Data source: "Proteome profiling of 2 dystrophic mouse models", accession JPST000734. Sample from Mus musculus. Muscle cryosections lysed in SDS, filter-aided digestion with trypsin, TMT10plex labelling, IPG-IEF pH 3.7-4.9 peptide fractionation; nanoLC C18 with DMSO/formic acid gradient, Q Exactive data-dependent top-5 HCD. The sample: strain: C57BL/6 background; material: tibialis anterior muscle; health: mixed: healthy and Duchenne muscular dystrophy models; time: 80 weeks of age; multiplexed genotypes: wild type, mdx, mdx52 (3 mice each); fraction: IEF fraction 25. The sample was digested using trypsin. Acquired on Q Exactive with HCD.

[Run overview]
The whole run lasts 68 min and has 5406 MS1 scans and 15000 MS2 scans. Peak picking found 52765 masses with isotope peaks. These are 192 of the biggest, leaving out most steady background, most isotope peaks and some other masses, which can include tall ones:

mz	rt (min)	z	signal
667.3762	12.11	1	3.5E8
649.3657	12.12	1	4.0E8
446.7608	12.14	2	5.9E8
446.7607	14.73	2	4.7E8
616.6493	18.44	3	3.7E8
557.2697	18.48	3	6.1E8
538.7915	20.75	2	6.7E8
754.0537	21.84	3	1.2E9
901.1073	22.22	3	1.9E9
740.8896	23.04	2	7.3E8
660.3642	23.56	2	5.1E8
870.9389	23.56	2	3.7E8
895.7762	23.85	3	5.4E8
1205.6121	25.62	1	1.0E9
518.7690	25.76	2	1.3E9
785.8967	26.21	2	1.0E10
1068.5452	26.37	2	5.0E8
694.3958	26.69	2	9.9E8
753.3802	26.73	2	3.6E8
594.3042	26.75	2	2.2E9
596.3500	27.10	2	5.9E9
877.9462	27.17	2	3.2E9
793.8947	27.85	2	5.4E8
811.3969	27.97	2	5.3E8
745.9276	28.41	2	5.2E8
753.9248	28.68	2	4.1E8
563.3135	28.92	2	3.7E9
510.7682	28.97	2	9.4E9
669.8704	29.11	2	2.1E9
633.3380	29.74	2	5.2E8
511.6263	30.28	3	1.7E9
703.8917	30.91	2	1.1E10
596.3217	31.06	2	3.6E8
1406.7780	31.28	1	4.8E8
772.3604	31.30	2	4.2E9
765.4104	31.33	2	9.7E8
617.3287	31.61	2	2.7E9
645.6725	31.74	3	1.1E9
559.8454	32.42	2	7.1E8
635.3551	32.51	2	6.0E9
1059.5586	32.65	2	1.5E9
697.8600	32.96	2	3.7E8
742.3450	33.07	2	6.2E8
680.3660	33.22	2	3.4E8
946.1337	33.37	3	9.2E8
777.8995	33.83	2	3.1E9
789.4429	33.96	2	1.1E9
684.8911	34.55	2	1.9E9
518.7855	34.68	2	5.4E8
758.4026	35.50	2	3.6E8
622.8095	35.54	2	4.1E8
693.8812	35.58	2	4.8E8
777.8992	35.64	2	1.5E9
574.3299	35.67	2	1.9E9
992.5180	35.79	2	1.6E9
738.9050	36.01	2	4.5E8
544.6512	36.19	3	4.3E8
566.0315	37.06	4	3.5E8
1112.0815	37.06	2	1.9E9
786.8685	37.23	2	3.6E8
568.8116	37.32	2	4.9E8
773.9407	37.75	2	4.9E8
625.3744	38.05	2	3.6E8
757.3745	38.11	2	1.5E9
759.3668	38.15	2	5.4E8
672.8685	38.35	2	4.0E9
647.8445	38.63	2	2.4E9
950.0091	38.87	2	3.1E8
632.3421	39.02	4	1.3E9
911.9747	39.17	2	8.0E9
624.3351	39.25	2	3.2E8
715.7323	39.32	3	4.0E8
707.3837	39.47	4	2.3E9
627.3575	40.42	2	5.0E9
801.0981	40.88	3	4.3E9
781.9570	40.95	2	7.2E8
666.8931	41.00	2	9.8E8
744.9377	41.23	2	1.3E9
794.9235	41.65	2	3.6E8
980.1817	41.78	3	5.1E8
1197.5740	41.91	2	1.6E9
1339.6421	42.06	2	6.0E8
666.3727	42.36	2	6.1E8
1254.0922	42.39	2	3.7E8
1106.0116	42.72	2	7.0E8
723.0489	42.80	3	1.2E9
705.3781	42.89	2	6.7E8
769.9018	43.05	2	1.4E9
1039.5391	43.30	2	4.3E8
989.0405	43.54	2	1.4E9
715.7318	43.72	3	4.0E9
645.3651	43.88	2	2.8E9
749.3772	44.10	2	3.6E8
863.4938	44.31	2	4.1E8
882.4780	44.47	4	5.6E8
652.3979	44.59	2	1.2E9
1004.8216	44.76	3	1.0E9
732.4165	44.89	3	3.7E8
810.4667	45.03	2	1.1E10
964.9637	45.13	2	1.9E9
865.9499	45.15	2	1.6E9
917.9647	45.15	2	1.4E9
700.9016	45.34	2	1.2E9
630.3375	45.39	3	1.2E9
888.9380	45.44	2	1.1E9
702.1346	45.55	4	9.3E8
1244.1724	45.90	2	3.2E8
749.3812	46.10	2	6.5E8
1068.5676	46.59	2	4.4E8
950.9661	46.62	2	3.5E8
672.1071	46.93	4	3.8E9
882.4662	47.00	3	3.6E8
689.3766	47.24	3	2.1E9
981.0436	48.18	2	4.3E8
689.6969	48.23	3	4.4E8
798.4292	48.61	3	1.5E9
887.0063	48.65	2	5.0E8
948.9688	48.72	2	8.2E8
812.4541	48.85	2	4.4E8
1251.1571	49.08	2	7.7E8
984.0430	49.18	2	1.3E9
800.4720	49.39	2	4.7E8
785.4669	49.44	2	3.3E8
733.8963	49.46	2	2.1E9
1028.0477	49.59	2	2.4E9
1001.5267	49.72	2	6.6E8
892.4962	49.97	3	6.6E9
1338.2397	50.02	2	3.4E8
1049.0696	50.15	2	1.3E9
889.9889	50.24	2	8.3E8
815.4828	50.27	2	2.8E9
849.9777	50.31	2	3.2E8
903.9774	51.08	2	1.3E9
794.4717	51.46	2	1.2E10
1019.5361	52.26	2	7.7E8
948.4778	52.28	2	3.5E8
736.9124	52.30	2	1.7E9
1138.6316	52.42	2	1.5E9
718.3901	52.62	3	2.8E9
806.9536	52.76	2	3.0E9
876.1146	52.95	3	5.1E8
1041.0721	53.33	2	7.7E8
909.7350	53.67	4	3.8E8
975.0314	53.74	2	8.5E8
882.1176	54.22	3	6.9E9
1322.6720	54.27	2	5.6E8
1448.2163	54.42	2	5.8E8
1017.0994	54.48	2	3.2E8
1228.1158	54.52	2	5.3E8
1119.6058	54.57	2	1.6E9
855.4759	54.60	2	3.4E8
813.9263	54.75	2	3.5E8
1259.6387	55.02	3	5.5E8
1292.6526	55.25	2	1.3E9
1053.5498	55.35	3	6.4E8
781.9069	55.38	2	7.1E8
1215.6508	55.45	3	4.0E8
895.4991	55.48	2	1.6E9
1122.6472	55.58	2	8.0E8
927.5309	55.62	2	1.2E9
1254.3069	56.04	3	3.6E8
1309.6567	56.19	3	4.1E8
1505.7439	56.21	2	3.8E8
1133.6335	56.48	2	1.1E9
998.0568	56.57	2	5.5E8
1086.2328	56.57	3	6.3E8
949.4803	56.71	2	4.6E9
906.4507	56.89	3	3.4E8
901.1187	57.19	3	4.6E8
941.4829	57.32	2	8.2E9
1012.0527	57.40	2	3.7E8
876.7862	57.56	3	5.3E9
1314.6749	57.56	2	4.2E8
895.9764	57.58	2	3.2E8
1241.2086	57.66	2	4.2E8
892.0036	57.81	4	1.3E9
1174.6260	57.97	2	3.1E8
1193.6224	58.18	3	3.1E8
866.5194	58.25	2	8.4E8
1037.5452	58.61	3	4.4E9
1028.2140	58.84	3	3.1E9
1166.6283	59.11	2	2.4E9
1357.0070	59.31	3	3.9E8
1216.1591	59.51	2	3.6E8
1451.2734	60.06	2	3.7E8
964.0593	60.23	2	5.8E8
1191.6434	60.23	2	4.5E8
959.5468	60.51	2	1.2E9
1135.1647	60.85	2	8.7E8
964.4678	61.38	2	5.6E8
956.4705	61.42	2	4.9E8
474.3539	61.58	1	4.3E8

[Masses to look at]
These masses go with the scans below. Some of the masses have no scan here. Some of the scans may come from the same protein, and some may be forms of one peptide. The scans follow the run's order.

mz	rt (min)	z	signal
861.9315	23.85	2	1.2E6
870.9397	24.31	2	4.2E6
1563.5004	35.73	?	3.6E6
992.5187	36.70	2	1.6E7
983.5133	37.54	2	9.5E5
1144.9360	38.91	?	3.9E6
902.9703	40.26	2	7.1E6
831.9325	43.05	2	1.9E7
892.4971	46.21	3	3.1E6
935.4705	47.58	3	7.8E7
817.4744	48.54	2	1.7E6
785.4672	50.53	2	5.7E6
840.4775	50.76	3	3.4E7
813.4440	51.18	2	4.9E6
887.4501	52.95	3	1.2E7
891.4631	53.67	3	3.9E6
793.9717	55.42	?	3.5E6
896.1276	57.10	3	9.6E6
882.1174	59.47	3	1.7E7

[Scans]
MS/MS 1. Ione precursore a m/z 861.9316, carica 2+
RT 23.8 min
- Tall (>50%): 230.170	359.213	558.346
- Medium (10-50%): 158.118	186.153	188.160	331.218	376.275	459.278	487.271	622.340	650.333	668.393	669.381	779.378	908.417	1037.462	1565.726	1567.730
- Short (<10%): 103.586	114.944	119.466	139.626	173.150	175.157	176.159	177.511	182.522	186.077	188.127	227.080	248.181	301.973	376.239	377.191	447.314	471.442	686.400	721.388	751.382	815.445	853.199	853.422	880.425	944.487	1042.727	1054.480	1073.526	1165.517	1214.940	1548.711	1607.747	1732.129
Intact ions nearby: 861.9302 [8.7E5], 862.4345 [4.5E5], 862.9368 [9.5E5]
Assignments:
376.275: y1 +K(+229.16)
447.314: y2 +A
558.346: y3 +E(-18.01)
686.400: y4 +Q
815.445: y5 +E
944.487: y6 +E
1073.526: y7 +E
359.213: b1 +(+229.16)-E
487.271: b2 +Q
650.333: b3 +Y
779.378: b4 +E
908.417: b5 +E
1037.462: b6 +E
1165.517: b7 +Q
668.393: y4-18
669.381: y4-17
331.218: a1
459.278: a2
622.340: a3
751.382: a4
880.425: a5
853.422: p-17^2
230.170: whole tag
Best hit: (+229.16)-EQYEEEQE(-18.01)AK(+229.16)
Chance of being right: 0.90
Source protein: Myosin-4 (Myh4, Q5SX39) (or a close relative)

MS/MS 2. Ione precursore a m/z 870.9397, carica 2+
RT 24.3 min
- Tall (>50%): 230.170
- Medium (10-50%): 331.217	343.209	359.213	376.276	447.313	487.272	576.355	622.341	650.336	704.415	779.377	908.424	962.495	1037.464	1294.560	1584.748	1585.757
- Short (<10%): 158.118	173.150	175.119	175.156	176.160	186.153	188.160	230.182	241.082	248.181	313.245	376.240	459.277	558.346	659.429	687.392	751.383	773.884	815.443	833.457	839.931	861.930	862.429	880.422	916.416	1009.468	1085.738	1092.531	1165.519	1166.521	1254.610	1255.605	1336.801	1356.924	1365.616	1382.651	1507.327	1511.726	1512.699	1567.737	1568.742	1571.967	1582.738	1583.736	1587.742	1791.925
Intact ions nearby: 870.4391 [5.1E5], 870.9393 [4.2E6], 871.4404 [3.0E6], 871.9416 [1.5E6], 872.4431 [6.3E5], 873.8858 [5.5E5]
Compared with scan 1, the neutral mass is about 18.02 Da heavier. The peaks in common include that scan's b2, b3, b4, b5, b6, b7, y1 and y2. Moved by the same mass: that scan's y3 to 576.355, y4 to 704.415, y5 to 833.457, y6 to 962.495.
Assignments:
376.276: y1 +K(+229.16)
447.313: y2 +A
576.355: y3 +E
704.415: y4 +Q
833.457: y5 +E
962.495: y6 +E
1254.610: y8 +YE
359.213: b1 +(+229.16)-E
487.272: b2 +Q
650.336: b3 +Y
779.377: b4 +E
908.424: b5 +E
1037.464: b6 +E
1165.519: b7 +Q
1294.560: b8 +E
558.346: y3-18
687.392: y4-17
815.443: y5-18
331.217: a1
459.277: a2
622.341: a3
751.383: a4
880.422: a5
1009.468: a6
861.930: p-18^2
862.429: p-17^2
230.170: whole tag
1166.521: b7+i
1255.605: y8+i
Best hit: (+229.16)-EQYEEEQEAK(+229.16)
Chance of being right: 0.99
Source protein: Myosin-4 (Myh4, Q5SX39) (or a close relative)

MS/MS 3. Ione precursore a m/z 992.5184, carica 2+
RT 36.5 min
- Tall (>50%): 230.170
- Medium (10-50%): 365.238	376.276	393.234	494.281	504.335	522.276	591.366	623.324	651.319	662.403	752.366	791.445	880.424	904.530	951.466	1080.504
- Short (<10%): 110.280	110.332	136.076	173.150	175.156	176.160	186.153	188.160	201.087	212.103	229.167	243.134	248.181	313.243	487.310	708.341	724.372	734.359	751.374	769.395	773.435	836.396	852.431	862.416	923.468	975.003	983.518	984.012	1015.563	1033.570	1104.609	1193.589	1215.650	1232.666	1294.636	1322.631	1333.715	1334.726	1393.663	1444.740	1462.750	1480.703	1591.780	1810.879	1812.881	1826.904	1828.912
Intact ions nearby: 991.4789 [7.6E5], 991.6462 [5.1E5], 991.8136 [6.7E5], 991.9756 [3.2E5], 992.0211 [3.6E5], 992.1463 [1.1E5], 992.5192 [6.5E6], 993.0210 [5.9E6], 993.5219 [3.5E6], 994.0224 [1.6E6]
Assignments:
376.276: y1 +K(+229.16)
504.335: y2 +Q
591.366: y3 +S
662.403: y4 +A
791.445: y5 +E
904.530: y6 +L
1033.570: y7 +E
1104.609: y8 +A
1232.666: y9 +Q
1333.715: y10 +T
1462.750: y11 +E
393.234: b1 +(+229.16)-Y
522.276: b2 +E
651.319: b3 +E
752.366: b4 +T
880.424: b5 +Q
951.466: b6 +A
1080.504: b7 +E
1193.589: b8 +L
1322.631: b9 +E
1393.663: b10 +A
1480.703: b11 +S
487.310: y2-17
773.435: y5-18
1015.563: y7-18
1215.650: y9-17
1444.740: y11-18
734.359: b4-18
862.416: b5-18
365.238: a1
494.281: a2
623.324: a3
724.372: a4
852.431: a5
923.468: a6
1294.636: a9
983.518: p-18^2
984.012: p-17^2
201.087: internal AE
243.134: internal EL
136.076: Imm-Y
230.170: whole tag
1334.726: y10+i
Best hit: (+229.16)-YEETQAELEASQK(+229.16)
Chance of being right: 0.99
Source protein: Myosin-4 (Myh4, Q5SX39)

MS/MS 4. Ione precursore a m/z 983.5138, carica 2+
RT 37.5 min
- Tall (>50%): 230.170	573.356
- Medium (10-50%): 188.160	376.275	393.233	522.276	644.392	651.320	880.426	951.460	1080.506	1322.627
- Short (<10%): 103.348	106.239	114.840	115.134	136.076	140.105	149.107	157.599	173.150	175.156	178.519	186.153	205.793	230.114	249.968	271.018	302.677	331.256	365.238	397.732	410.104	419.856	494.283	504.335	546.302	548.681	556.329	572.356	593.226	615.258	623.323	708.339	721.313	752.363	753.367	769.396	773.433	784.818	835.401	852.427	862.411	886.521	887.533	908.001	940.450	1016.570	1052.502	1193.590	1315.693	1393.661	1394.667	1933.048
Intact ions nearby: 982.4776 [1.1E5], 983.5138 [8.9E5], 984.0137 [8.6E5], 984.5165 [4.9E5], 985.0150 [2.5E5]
Against scan 3, the neutral mass is about 18.01 Da lighter. Shared peaks include that scan's b5, b6, b7, b8, b9, b10, y1 and y2. Shifted by that mass: that scan's y3 to 573.356, y4 to 644.392, y5 to 773.433, y6 to 886.521, y10 to 1315.693.
Assignments:
376.275: y1 +K(+229.16)
504.335: y2 +Q
573.356: y3 +S(-18.01)
644.392: y4 +A
773.433: y5 +E
886.521: y6 +L
1315.693: y10
393.233: b1 +(+229.16)-Y
522.276: b2 +E
651.320: b3 +E
752.363: b4 +T
880.426: b5 +Q
951.460: b6 +A
1080.506: b7 +E
1193.590: b8 +L
1322.627: b9 +E
1393.661: b10 +A
556.329: y3-17
862.411: b5-18
365.238: a1
494.283: a2
623.323: a3
852.427: a5
1052.502: a7
230.114: internal TQ
136.076: Imm-Y
230.170: whole tag
1394.667: b10+i
Best hit: (+229.16)-YEETQAELEAS(-18.01)QK(+229.16)
Chance of being right: 0.90
Source protein: Myosin-4 (Myh4, Q5SX39)

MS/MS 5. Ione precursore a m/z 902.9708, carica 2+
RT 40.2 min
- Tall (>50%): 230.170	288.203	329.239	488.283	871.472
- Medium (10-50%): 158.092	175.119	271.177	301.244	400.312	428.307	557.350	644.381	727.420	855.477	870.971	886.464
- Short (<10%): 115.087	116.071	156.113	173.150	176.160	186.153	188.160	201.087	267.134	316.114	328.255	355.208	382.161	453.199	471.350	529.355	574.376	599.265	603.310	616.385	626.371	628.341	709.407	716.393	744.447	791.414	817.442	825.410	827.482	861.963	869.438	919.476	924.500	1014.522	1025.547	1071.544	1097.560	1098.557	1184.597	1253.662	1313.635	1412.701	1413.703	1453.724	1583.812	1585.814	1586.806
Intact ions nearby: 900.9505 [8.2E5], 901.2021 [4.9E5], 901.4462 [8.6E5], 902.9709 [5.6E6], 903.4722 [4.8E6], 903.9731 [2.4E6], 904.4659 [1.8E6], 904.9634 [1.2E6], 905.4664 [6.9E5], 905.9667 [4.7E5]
Assignments:
175.119: y1 +R
288.203: y2 +I
488.283: y4 +AE
603.310: y5 +D
716.393: y6 +L
817.442: y7 +T
886.464: y8 +S(-18.01)
1014.522: y9 +Q
329.239: b1 +(+229.16)-V
428.307: b2 +V
557.350: b3 +E
644.381: b4 +S
791.414: b5 +M(+15.99)
919.476: b6 +Q
158.092: y1-17
271.177: y2-17
869.438: y8-17
1097.560: y10-64
1184.597: y11-64
1313.635: y12-64
1412.701: y13-64
626.371: b4-18
727.420: b5-64
855.477: b6-64
924.500: b7-64
1025.547: b8-64
1071.544: b8-18
1253.662: b10-64
301.244: a1
400.312: a2
529.355: a3
616.385: a4
870.971: p-64^2
201.087: internal AE
316.114: internal DAE
230.170: whole tag
871.472: p-64^2+i
1098.557: y10-64+i
1413.703: y13-64+i
Best hit: (+229.16)-VVESM(+15.99)QS(-18.01)TLDAEIR
Chance of being right: 0.90
Source protein: Myosin-4 (Myh4, Q5SX39) (or a close relative)

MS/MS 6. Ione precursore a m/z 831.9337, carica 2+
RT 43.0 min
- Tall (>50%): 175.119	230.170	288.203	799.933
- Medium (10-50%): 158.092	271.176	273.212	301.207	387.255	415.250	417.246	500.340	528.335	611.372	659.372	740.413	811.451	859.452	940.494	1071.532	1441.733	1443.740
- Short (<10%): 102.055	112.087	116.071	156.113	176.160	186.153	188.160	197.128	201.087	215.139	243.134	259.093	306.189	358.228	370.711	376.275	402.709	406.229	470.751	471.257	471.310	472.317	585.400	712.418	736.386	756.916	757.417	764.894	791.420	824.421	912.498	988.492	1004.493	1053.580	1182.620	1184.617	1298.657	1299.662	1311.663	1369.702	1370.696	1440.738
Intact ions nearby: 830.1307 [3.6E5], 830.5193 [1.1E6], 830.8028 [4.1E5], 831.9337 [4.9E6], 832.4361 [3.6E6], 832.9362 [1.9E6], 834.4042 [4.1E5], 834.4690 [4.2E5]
Assignments:
175.119: y1 +R
288.203: y2 +L
417.246: y3 +E
659.372: y5 +IE
859.452: y7 +AE
988.492: y8 +Q(+0.98)
301.207: b1 +(+229.16)-A
415.250: b2 +N
528.335: b3 +L
1004.493: b7
158.092: y1-17
271.176: y2-17
1071.532: y9-64
1184.617: y10-64
1298.657: y11-64
611.372: b4-64
740.413: b5-64
811.451: b6-64
940.494: b7-64
1053.580: b8-64
1182.620: b9-64
1311.663: b10-64
273.212: a1
387.255: a2
500.340: a3
799.933: p-64^2
201.087: internal Q(+0.98)A
215.139: internal EI-28
243.134: internal EI
259.093: internal EE
102.055: Imm-E
112.087: Imm-R-17
230.170: whole tag
1299.662: y11-64+i
Best hit: (+229.16)-ANLM(+15.99)Q(+0.98)AEIEELR
Chance of being right: 0.99
Source protein: Myosin-4 (Myh4, Q5SX39)

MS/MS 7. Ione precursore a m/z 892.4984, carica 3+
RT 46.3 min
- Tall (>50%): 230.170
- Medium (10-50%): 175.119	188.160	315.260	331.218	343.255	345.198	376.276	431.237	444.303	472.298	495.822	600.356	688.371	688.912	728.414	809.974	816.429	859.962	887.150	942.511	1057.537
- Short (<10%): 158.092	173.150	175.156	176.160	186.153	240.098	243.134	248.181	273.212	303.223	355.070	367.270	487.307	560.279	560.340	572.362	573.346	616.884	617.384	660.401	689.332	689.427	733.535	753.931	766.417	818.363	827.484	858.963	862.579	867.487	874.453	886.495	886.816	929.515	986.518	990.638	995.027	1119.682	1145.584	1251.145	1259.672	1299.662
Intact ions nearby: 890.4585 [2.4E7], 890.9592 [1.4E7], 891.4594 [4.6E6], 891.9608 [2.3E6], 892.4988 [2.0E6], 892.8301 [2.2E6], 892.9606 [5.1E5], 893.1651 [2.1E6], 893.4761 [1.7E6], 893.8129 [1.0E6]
Assignments:
376.276: y1 +K(+229.16)
733.535: y2 +K(+229.16)
367.270: y2^2
862.579: y3 +E
990.638: y4 +Q
495.822: y4^2
1119.682: y5 +E
560.340: y5^2
616.884: y6^2 +L
660.401: y7^2 +S
688.912: y8^2 +G
809.974: y10^2 +LE
867.487: y11^2 +D
343.255: b1 +(+229.16)-L
472.298: b2 +E
600.356: b3 +Q
728.414: b4 +Q
827.484: b5 +V
942.511: b6 +D
1057.537: b7 +D
1299.662: b9 +LE
487.307: y4-17^2
315.260: a1
444.303: a2
572.362: a3
886.495: p-18^3
886.816: p-17^3
243.134: internal LE
230.170: whole tag
887.150: p-17^3+i
Best hit: (+229.16)-LEQQVDDLEGSLEQEK(+229.16)K(+229.16)
Chance of being right: 0.99
Source protein: Myosin-4 (Myh4, Q5SX39) (or a close relative)

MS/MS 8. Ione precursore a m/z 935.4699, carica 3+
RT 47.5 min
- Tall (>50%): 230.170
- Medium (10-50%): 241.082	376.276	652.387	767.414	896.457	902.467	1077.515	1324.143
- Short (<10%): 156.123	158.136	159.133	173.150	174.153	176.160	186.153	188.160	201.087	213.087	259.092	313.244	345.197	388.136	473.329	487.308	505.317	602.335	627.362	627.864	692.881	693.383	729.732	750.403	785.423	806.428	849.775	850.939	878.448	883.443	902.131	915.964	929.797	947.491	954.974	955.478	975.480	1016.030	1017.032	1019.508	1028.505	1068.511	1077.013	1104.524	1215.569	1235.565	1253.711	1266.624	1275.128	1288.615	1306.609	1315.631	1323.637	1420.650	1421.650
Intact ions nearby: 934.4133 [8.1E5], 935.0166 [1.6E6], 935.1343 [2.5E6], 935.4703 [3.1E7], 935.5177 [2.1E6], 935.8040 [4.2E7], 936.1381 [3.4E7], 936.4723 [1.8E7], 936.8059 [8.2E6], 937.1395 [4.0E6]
Assignments:
376.276: y1 +K(+229.16)
505.317: y2 +E
652.387: y3 +F
767.414: y4 +D
896.457: y5 +E
1253.711: y6 +K(+229.16)
627.362: y6^2
692.881: y7^2 +M
785.423: y9^2 +AN
850.939: y10^2 +M
975.480: b6
1104.524: b7 +E
1235.565: b8 +M
1306.609: b9 +A
1420.650: b10 +N
954.974: b12^2 +MK(+229.16)
1019.508: b13^2 +E
1077.013: b14^2 +D
487.308: y2-18
878.448: y5-18
1068.511: b14-17^2
947.491: a6
929.797: p-17^3
201.087: internal AE
602.335: internal K(+229.16)ED
230.170: whole tag
627.864: y6^2+i
693.383: y7^2+i
955.478: b12^2+i
1077.515: b14^2+i
1421.650: b10+i
Best hit: (+229.16)-SAETEK(+100.02)EMANMK(+229.16)EDFEK(+229.16)
Chance of being right: 0.85
Source protein: Myosin-4 (Myh4, Q5SX39)

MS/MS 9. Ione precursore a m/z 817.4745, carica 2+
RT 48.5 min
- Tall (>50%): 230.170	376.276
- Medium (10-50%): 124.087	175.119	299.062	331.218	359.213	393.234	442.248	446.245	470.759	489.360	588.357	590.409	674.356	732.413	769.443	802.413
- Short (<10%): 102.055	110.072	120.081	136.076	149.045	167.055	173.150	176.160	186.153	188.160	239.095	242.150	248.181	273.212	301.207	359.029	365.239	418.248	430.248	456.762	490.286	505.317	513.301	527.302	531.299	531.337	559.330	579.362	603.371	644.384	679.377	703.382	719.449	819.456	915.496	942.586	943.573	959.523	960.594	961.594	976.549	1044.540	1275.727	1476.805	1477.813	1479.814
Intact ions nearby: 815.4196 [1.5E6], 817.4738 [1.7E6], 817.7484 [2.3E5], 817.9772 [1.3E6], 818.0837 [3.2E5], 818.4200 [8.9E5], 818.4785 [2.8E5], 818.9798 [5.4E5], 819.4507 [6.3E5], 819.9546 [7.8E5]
Assignments:
376.276: y1 +K(+229.16)
489.360: y2 +L
590.409: y3 +T
719.449: y4 +E
960.594: y6 +QL
1275.727: y9 +SLD
359.213: b1 +(+229.16)-E
446.245: b2 +S
559.330: b3 +L
674.356: b4 +D
802.413: b5 +Q
915.496: b6 +L
1044.540: b7 +E
942.586: y6-18
943.573: y6-17
331.218: a1
418.248: a2
531.337: a3
102.055: Imm-E
230.170: whole tag
961.594: y6+i
Best hit: (+229.16)-ESLDQLETLK(+229.16)
Chance of being right: 0.99
Source protein: Myosin-4 (Myh4, Q5SX39) (or a close relative)

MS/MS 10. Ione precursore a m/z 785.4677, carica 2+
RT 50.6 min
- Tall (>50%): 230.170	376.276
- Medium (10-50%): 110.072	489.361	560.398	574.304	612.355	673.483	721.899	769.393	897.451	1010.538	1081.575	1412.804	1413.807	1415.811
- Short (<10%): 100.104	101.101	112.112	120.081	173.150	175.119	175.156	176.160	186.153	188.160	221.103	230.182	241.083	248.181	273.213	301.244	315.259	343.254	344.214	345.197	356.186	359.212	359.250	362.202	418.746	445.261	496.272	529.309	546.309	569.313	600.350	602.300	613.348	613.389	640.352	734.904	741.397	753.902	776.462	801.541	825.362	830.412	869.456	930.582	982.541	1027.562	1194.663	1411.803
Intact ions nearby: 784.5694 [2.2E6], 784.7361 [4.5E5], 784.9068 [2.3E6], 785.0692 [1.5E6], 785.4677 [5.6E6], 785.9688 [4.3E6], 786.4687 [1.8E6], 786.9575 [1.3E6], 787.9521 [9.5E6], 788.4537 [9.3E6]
Assignments:
376.276: y1 +K(+229.16)
489.361: y2 +L
560.398: y3 +A
673.483: y4 +L
801.541: y5 +Q
930.582: y6 +E
343.254: b1 +(+229.16)-L
569.313: b3 +D(-18.01)E
640.352: b4 +A
769.393: b5 +E
897.451: b6 +Q
1010.538: b7 +L
1081.575: b8 +A
1194.663: b9 +L
359.250: y1-17
315.259: a1
612.355: a4
741.397: a5
869.456: a6
982.541: a7
776.462: p-18^2
230.170: whole tag
Best hit: (+229.16)-LD(-18.01)EAEQLALK(+229.16)
Chance of being right: 0.40
Other possibilities: (+229.16)-LD(-18.01)EAEQIALK(+229.16) [0.40]; (+229.16)-LDE(-18.01)AEQLALK(+229.16) [0.05]
Source protein: Myosin-4 (Myh4, Q5SX39) (or a close relative)

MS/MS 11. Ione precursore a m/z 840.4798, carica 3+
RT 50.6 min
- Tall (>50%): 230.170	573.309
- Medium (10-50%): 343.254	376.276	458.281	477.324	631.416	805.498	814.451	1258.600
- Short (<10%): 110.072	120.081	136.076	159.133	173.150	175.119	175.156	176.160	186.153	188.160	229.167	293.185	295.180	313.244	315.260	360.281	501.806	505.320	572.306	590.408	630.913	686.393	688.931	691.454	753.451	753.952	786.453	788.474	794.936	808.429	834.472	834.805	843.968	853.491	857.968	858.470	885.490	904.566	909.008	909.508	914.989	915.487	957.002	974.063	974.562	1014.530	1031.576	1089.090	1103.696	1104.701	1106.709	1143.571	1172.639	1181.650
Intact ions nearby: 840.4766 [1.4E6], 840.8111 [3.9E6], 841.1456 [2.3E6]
Assignments:
376.276: y1 +K(+229.16)
477.324: y2 +T
590.408: y3 +L
691.454: y4 +T
805.498: y5 +N
904.566: y6 +V
631.416: y7^2 +K(+229.16)
688.931: y8^2 +D
753.451: y9^2 +E
853.491: y11^2 +AE
974.063: y13^2 +LQ
1031.576: y14^2 +D
1089.090: y15^2 +D
343.254: b1 +(+229.16)-L
458.281: b2 +D
573.309: b3 +D
686.393: b4 +L
814.451: b5 +Q
885.490: b6 +A
1014.530: b7 +E
1143.571: b8 +E
1258.600: b9 +D
808.429: b10^2 +K(+229.16)
857.968: b11^2 +V
914.989: b12^2 +N
788.474: y5-17
909.008: y12-17^2
957.002: b13-17^2
315.260: a1
786.453: a5
834.472: p-18^3
834.805: p-17^3
230.170: whole tag
753.952: y9^2+i
858.470: b11^2+i
909.508: y12-17^2+i
915.487: b12^2+i
974.562: y13^2+i
Best hit: (+229.16)-LDDLQAEEDK(+229.16)VNTLTK(+229.16)
Chance of being right: 0.99
Source protein: Myosin-4 (Myh4, Q5SX39) (or a close relative)

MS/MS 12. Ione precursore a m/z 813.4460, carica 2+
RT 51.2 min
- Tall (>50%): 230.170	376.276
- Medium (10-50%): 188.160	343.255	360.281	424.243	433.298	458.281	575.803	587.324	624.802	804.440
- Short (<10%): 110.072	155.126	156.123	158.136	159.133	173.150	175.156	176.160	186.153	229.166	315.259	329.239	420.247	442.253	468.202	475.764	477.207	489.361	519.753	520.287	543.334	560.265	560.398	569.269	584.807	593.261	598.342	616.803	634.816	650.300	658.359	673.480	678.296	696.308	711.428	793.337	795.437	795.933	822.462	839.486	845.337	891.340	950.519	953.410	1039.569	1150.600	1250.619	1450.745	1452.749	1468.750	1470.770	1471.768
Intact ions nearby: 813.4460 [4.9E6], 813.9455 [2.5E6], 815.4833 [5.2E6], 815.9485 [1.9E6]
Assignments: nothing assigned
Best hit: unknown

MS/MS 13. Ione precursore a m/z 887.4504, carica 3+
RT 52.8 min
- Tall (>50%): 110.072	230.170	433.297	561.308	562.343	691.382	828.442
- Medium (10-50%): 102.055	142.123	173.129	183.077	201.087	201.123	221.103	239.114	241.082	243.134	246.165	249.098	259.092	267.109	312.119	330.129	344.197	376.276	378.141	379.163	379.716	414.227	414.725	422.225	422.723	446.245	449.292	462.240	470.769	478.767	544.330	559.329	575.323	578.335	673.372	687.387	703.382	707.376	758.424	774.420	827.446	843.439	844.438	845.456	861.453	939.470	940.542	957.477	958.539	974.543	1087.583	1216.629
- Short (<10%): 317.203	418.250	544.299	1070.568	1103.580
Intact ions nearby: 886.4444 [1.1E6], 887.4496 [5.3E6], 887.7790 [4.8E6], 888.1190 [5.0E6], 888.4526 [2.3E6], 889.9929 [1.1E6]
Assignments: nothing assigned
Best hit: unidentified

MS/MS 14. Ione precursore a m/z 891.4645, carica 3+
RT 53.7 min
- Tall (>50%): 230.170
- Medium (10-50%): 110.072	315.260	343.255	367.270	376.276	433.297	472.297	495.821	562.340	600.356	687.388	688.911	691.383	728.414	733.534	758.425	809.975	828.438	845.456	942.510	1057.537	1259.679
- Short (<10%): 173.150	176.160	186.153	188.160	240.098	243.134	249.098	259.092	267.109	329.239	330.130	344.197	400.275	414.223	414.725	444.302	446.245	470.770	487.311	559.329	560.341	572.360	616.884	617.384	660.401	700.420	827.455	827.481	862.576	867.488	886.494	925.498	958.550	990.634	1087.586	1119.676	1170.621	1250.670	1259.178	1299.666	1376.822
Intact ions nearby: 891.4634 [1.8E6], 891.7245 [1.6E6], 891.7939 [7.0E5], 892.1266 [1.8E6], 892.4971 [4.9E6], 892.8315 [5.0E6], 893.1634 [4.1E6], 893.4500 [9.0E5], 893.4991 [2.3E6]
Assignments:
376.276: y1 +K(+229.16)
433.297: y2 +G
562.340: y3 +E
691.383: y4 +E
828.438: y5 +H
414.725: y5^2
446.245: b2 +(+229.16)-SE
559.329: b3 +L
687.388: b4 +Q
758.425: b5 +A
845.456: b6 +S
958.550: b7 +L
1087.586: b8 +E
827.455: b6-18
110.072: Imm-H
230.170: whole tag
Best hit: (+229.16)-SELQASLEE(+14.02)AE(+14.02)ASLEHEEGK(+229.16)
Chance of being right: 0.25
Other possibilities: (+229.16)-SELQASLEE(+14.02)AEASLE(+14.02)HEEGK(+229.16) [0.25]; (+229.16)-SELQASLEEAE(+14.02)ASLE(+14.02)HEEGK(+229.16) [0.25]
Source protein: Myosin-4 (Myh4, Q5SX39), if the peptide is right

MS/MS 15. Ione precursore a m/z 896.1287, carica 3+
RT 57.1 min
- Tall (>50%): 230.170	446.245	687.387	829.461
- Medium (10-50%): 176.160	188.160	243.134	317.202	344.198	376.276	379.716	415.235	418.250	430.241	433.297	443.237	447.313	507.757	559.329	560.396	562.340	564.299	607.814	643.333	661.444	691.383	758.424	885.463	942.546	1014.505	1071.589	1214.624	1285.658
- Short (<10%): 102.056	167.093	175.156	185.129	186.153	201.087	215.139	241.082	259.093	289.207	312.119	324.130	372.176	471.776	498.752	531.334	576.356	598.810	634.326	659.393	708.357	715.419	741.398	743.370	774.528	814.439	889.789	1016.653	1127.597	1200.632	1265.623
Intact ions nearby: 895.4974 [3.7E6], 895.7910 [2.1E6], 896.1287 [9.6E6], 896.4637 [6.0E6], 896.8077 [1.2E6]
Assignments: nothing assigned
Best hit: unassigned

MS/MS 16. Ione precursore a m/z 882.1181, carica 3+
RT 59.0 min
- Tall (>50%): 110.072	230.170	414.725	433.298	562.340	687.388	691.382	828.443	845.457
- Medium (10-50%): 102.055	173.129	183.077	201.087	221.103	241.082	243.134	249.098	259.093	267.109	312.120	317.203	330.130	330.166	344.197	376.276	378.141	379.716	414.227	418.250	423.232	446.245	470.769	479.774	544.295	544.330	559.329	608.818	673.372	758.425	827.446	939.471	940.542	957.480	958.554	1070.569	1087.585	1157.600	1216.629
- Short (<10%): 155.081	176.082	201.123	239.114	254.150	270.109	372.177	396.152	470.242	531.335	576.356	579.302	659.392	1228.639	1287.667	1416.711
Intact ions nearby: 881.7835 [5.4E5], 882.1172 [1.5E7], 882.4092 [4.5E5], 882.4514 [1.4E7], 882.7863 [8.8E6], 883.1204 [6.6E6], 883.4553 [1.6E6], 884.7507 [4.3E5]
Assignments:
376.276: y1 +K(+229.16)
433.298: y2 +G
562.340: y3 +E
691.382: y4 +E
828.443: y5 +H
414.725: y5^2
957.480: y6 +E
1070.569: y7 +L
1157.600: y8 +S
579.302: y8^2
1228.639: y9 +A
317.203: b1 +(+229.16)-S
446.245: b2 +E
559.329: b3 +L
687.388: b4 +Q
758.425: b5 +A
845.457: b6 +S
1087.585: b8 +LE
1216.629: b9 +E
1287.667: b10 +A
1416.711: b11 +E
544.330: y3-18
673.372: y4-18
939.471: y6-18
470.242: y6-18^2
827.446: b6-18
418.250: a2
531.335: a3
659.392: a4
173.129: internal SL-28
183.077: internal EA-18
201.087: internal EA
201.123: internal SL
239.114: internal EH-28
241.082: internal EE-18
243.134: internal EL
249.098: internal EH-18
259.093: internal EE
267.109: internal EH
312.120: internal EEA-18
330.130: internal EEA
330.166: internal SLE
372.177: internal LEE
378.141: internal EHE-18
396.152: internal EHE
102.055: Imm-E
110.072: Imm-H
230.170: whole tag
Best hit: (+229.16)-SELQASLEEAEASLEHEEGK(+229.16)
Chance of being right: 0.99
Source protein: Myosin-4 (Myh4, Q5SX39)

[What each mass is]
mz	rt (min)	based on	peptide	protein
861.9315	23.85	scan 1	(+229.16)-EQYEEEQE(-18.01)AK(+229.16)	Myh4 (or a close relative)
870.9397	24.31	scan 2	(+229.16)-EQYEEEQEAK(+229.16)	Myh4 (or a close relative)
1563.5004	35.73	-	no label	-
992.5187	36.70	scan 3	(+229.16)-YEETQAELEASQK(+229.16)	Myh4
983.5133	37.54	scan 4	(+229.16)-YEETQAELEAS(-18.01)QK(+229.16)	Myh4
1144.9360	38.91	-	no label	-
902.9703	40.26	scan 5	(+229.16)-VVESM(+15.99)QS(-18.01)TLDAEIR	Myh4 (or a close relative)
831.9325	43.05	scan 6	(+229.16)-ANLM(+15.99)Q(+0.98)AEIEELR	Myh4
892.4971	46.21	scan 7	(+229.16)-LEQQVDDLEGSLEQEK(+229.16)K(+229.16)	Myh4 (or a close relative)
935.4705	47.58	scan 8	(+229.16)-SAETEK(+100.02)EMANMK(+229.16)EDFEK(+229.16)	Myh4
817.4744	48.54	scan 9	(+229.16)-ESLDQLETLK(+229.16)	Myh4 (or a close relative)
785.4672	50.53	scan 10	(+229.16)-LD(-18.01)EAEQLALK(+229.16) (site uncertain)	Myh4 (or a close relative)
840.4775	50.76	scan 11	(+229.16)-LDDLQAEEDK(+229.16)VNTLTK(+229.16)	Myh4 (or a close relative)
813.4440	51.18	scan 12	no label	-
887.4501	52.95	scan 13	no label	-
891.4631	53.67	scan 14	(+229.16)-SELQASLEE(+14.02)AE(+14.02)ASLEHEEGK(+229.16) (only a guess)	Myh4, if the peptide is right
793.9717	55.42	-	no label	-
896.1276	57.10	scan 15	no label	-
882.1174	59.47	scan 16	(+229.16)-SELQASLEEAEASLEHEEGK(+229.16)	Myh4

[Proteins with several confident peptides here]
- Scans 1, 2, 3, 4, 5, 6, 7, 8, 9, 10, 11 and 16: 10 peptides of Myosin-4 (Myh4, Q5SX39). These scans cover residues 846-862, 1011-1026, 1031-1047, 1349-1358, 1464-1476, 1494-1503, 1542-1561, 1597-1610, 1682-1693 and 1801-1810 of its 1939 residues. 6 of the peptides could also come from a close relative. Scan 14 may belong here too.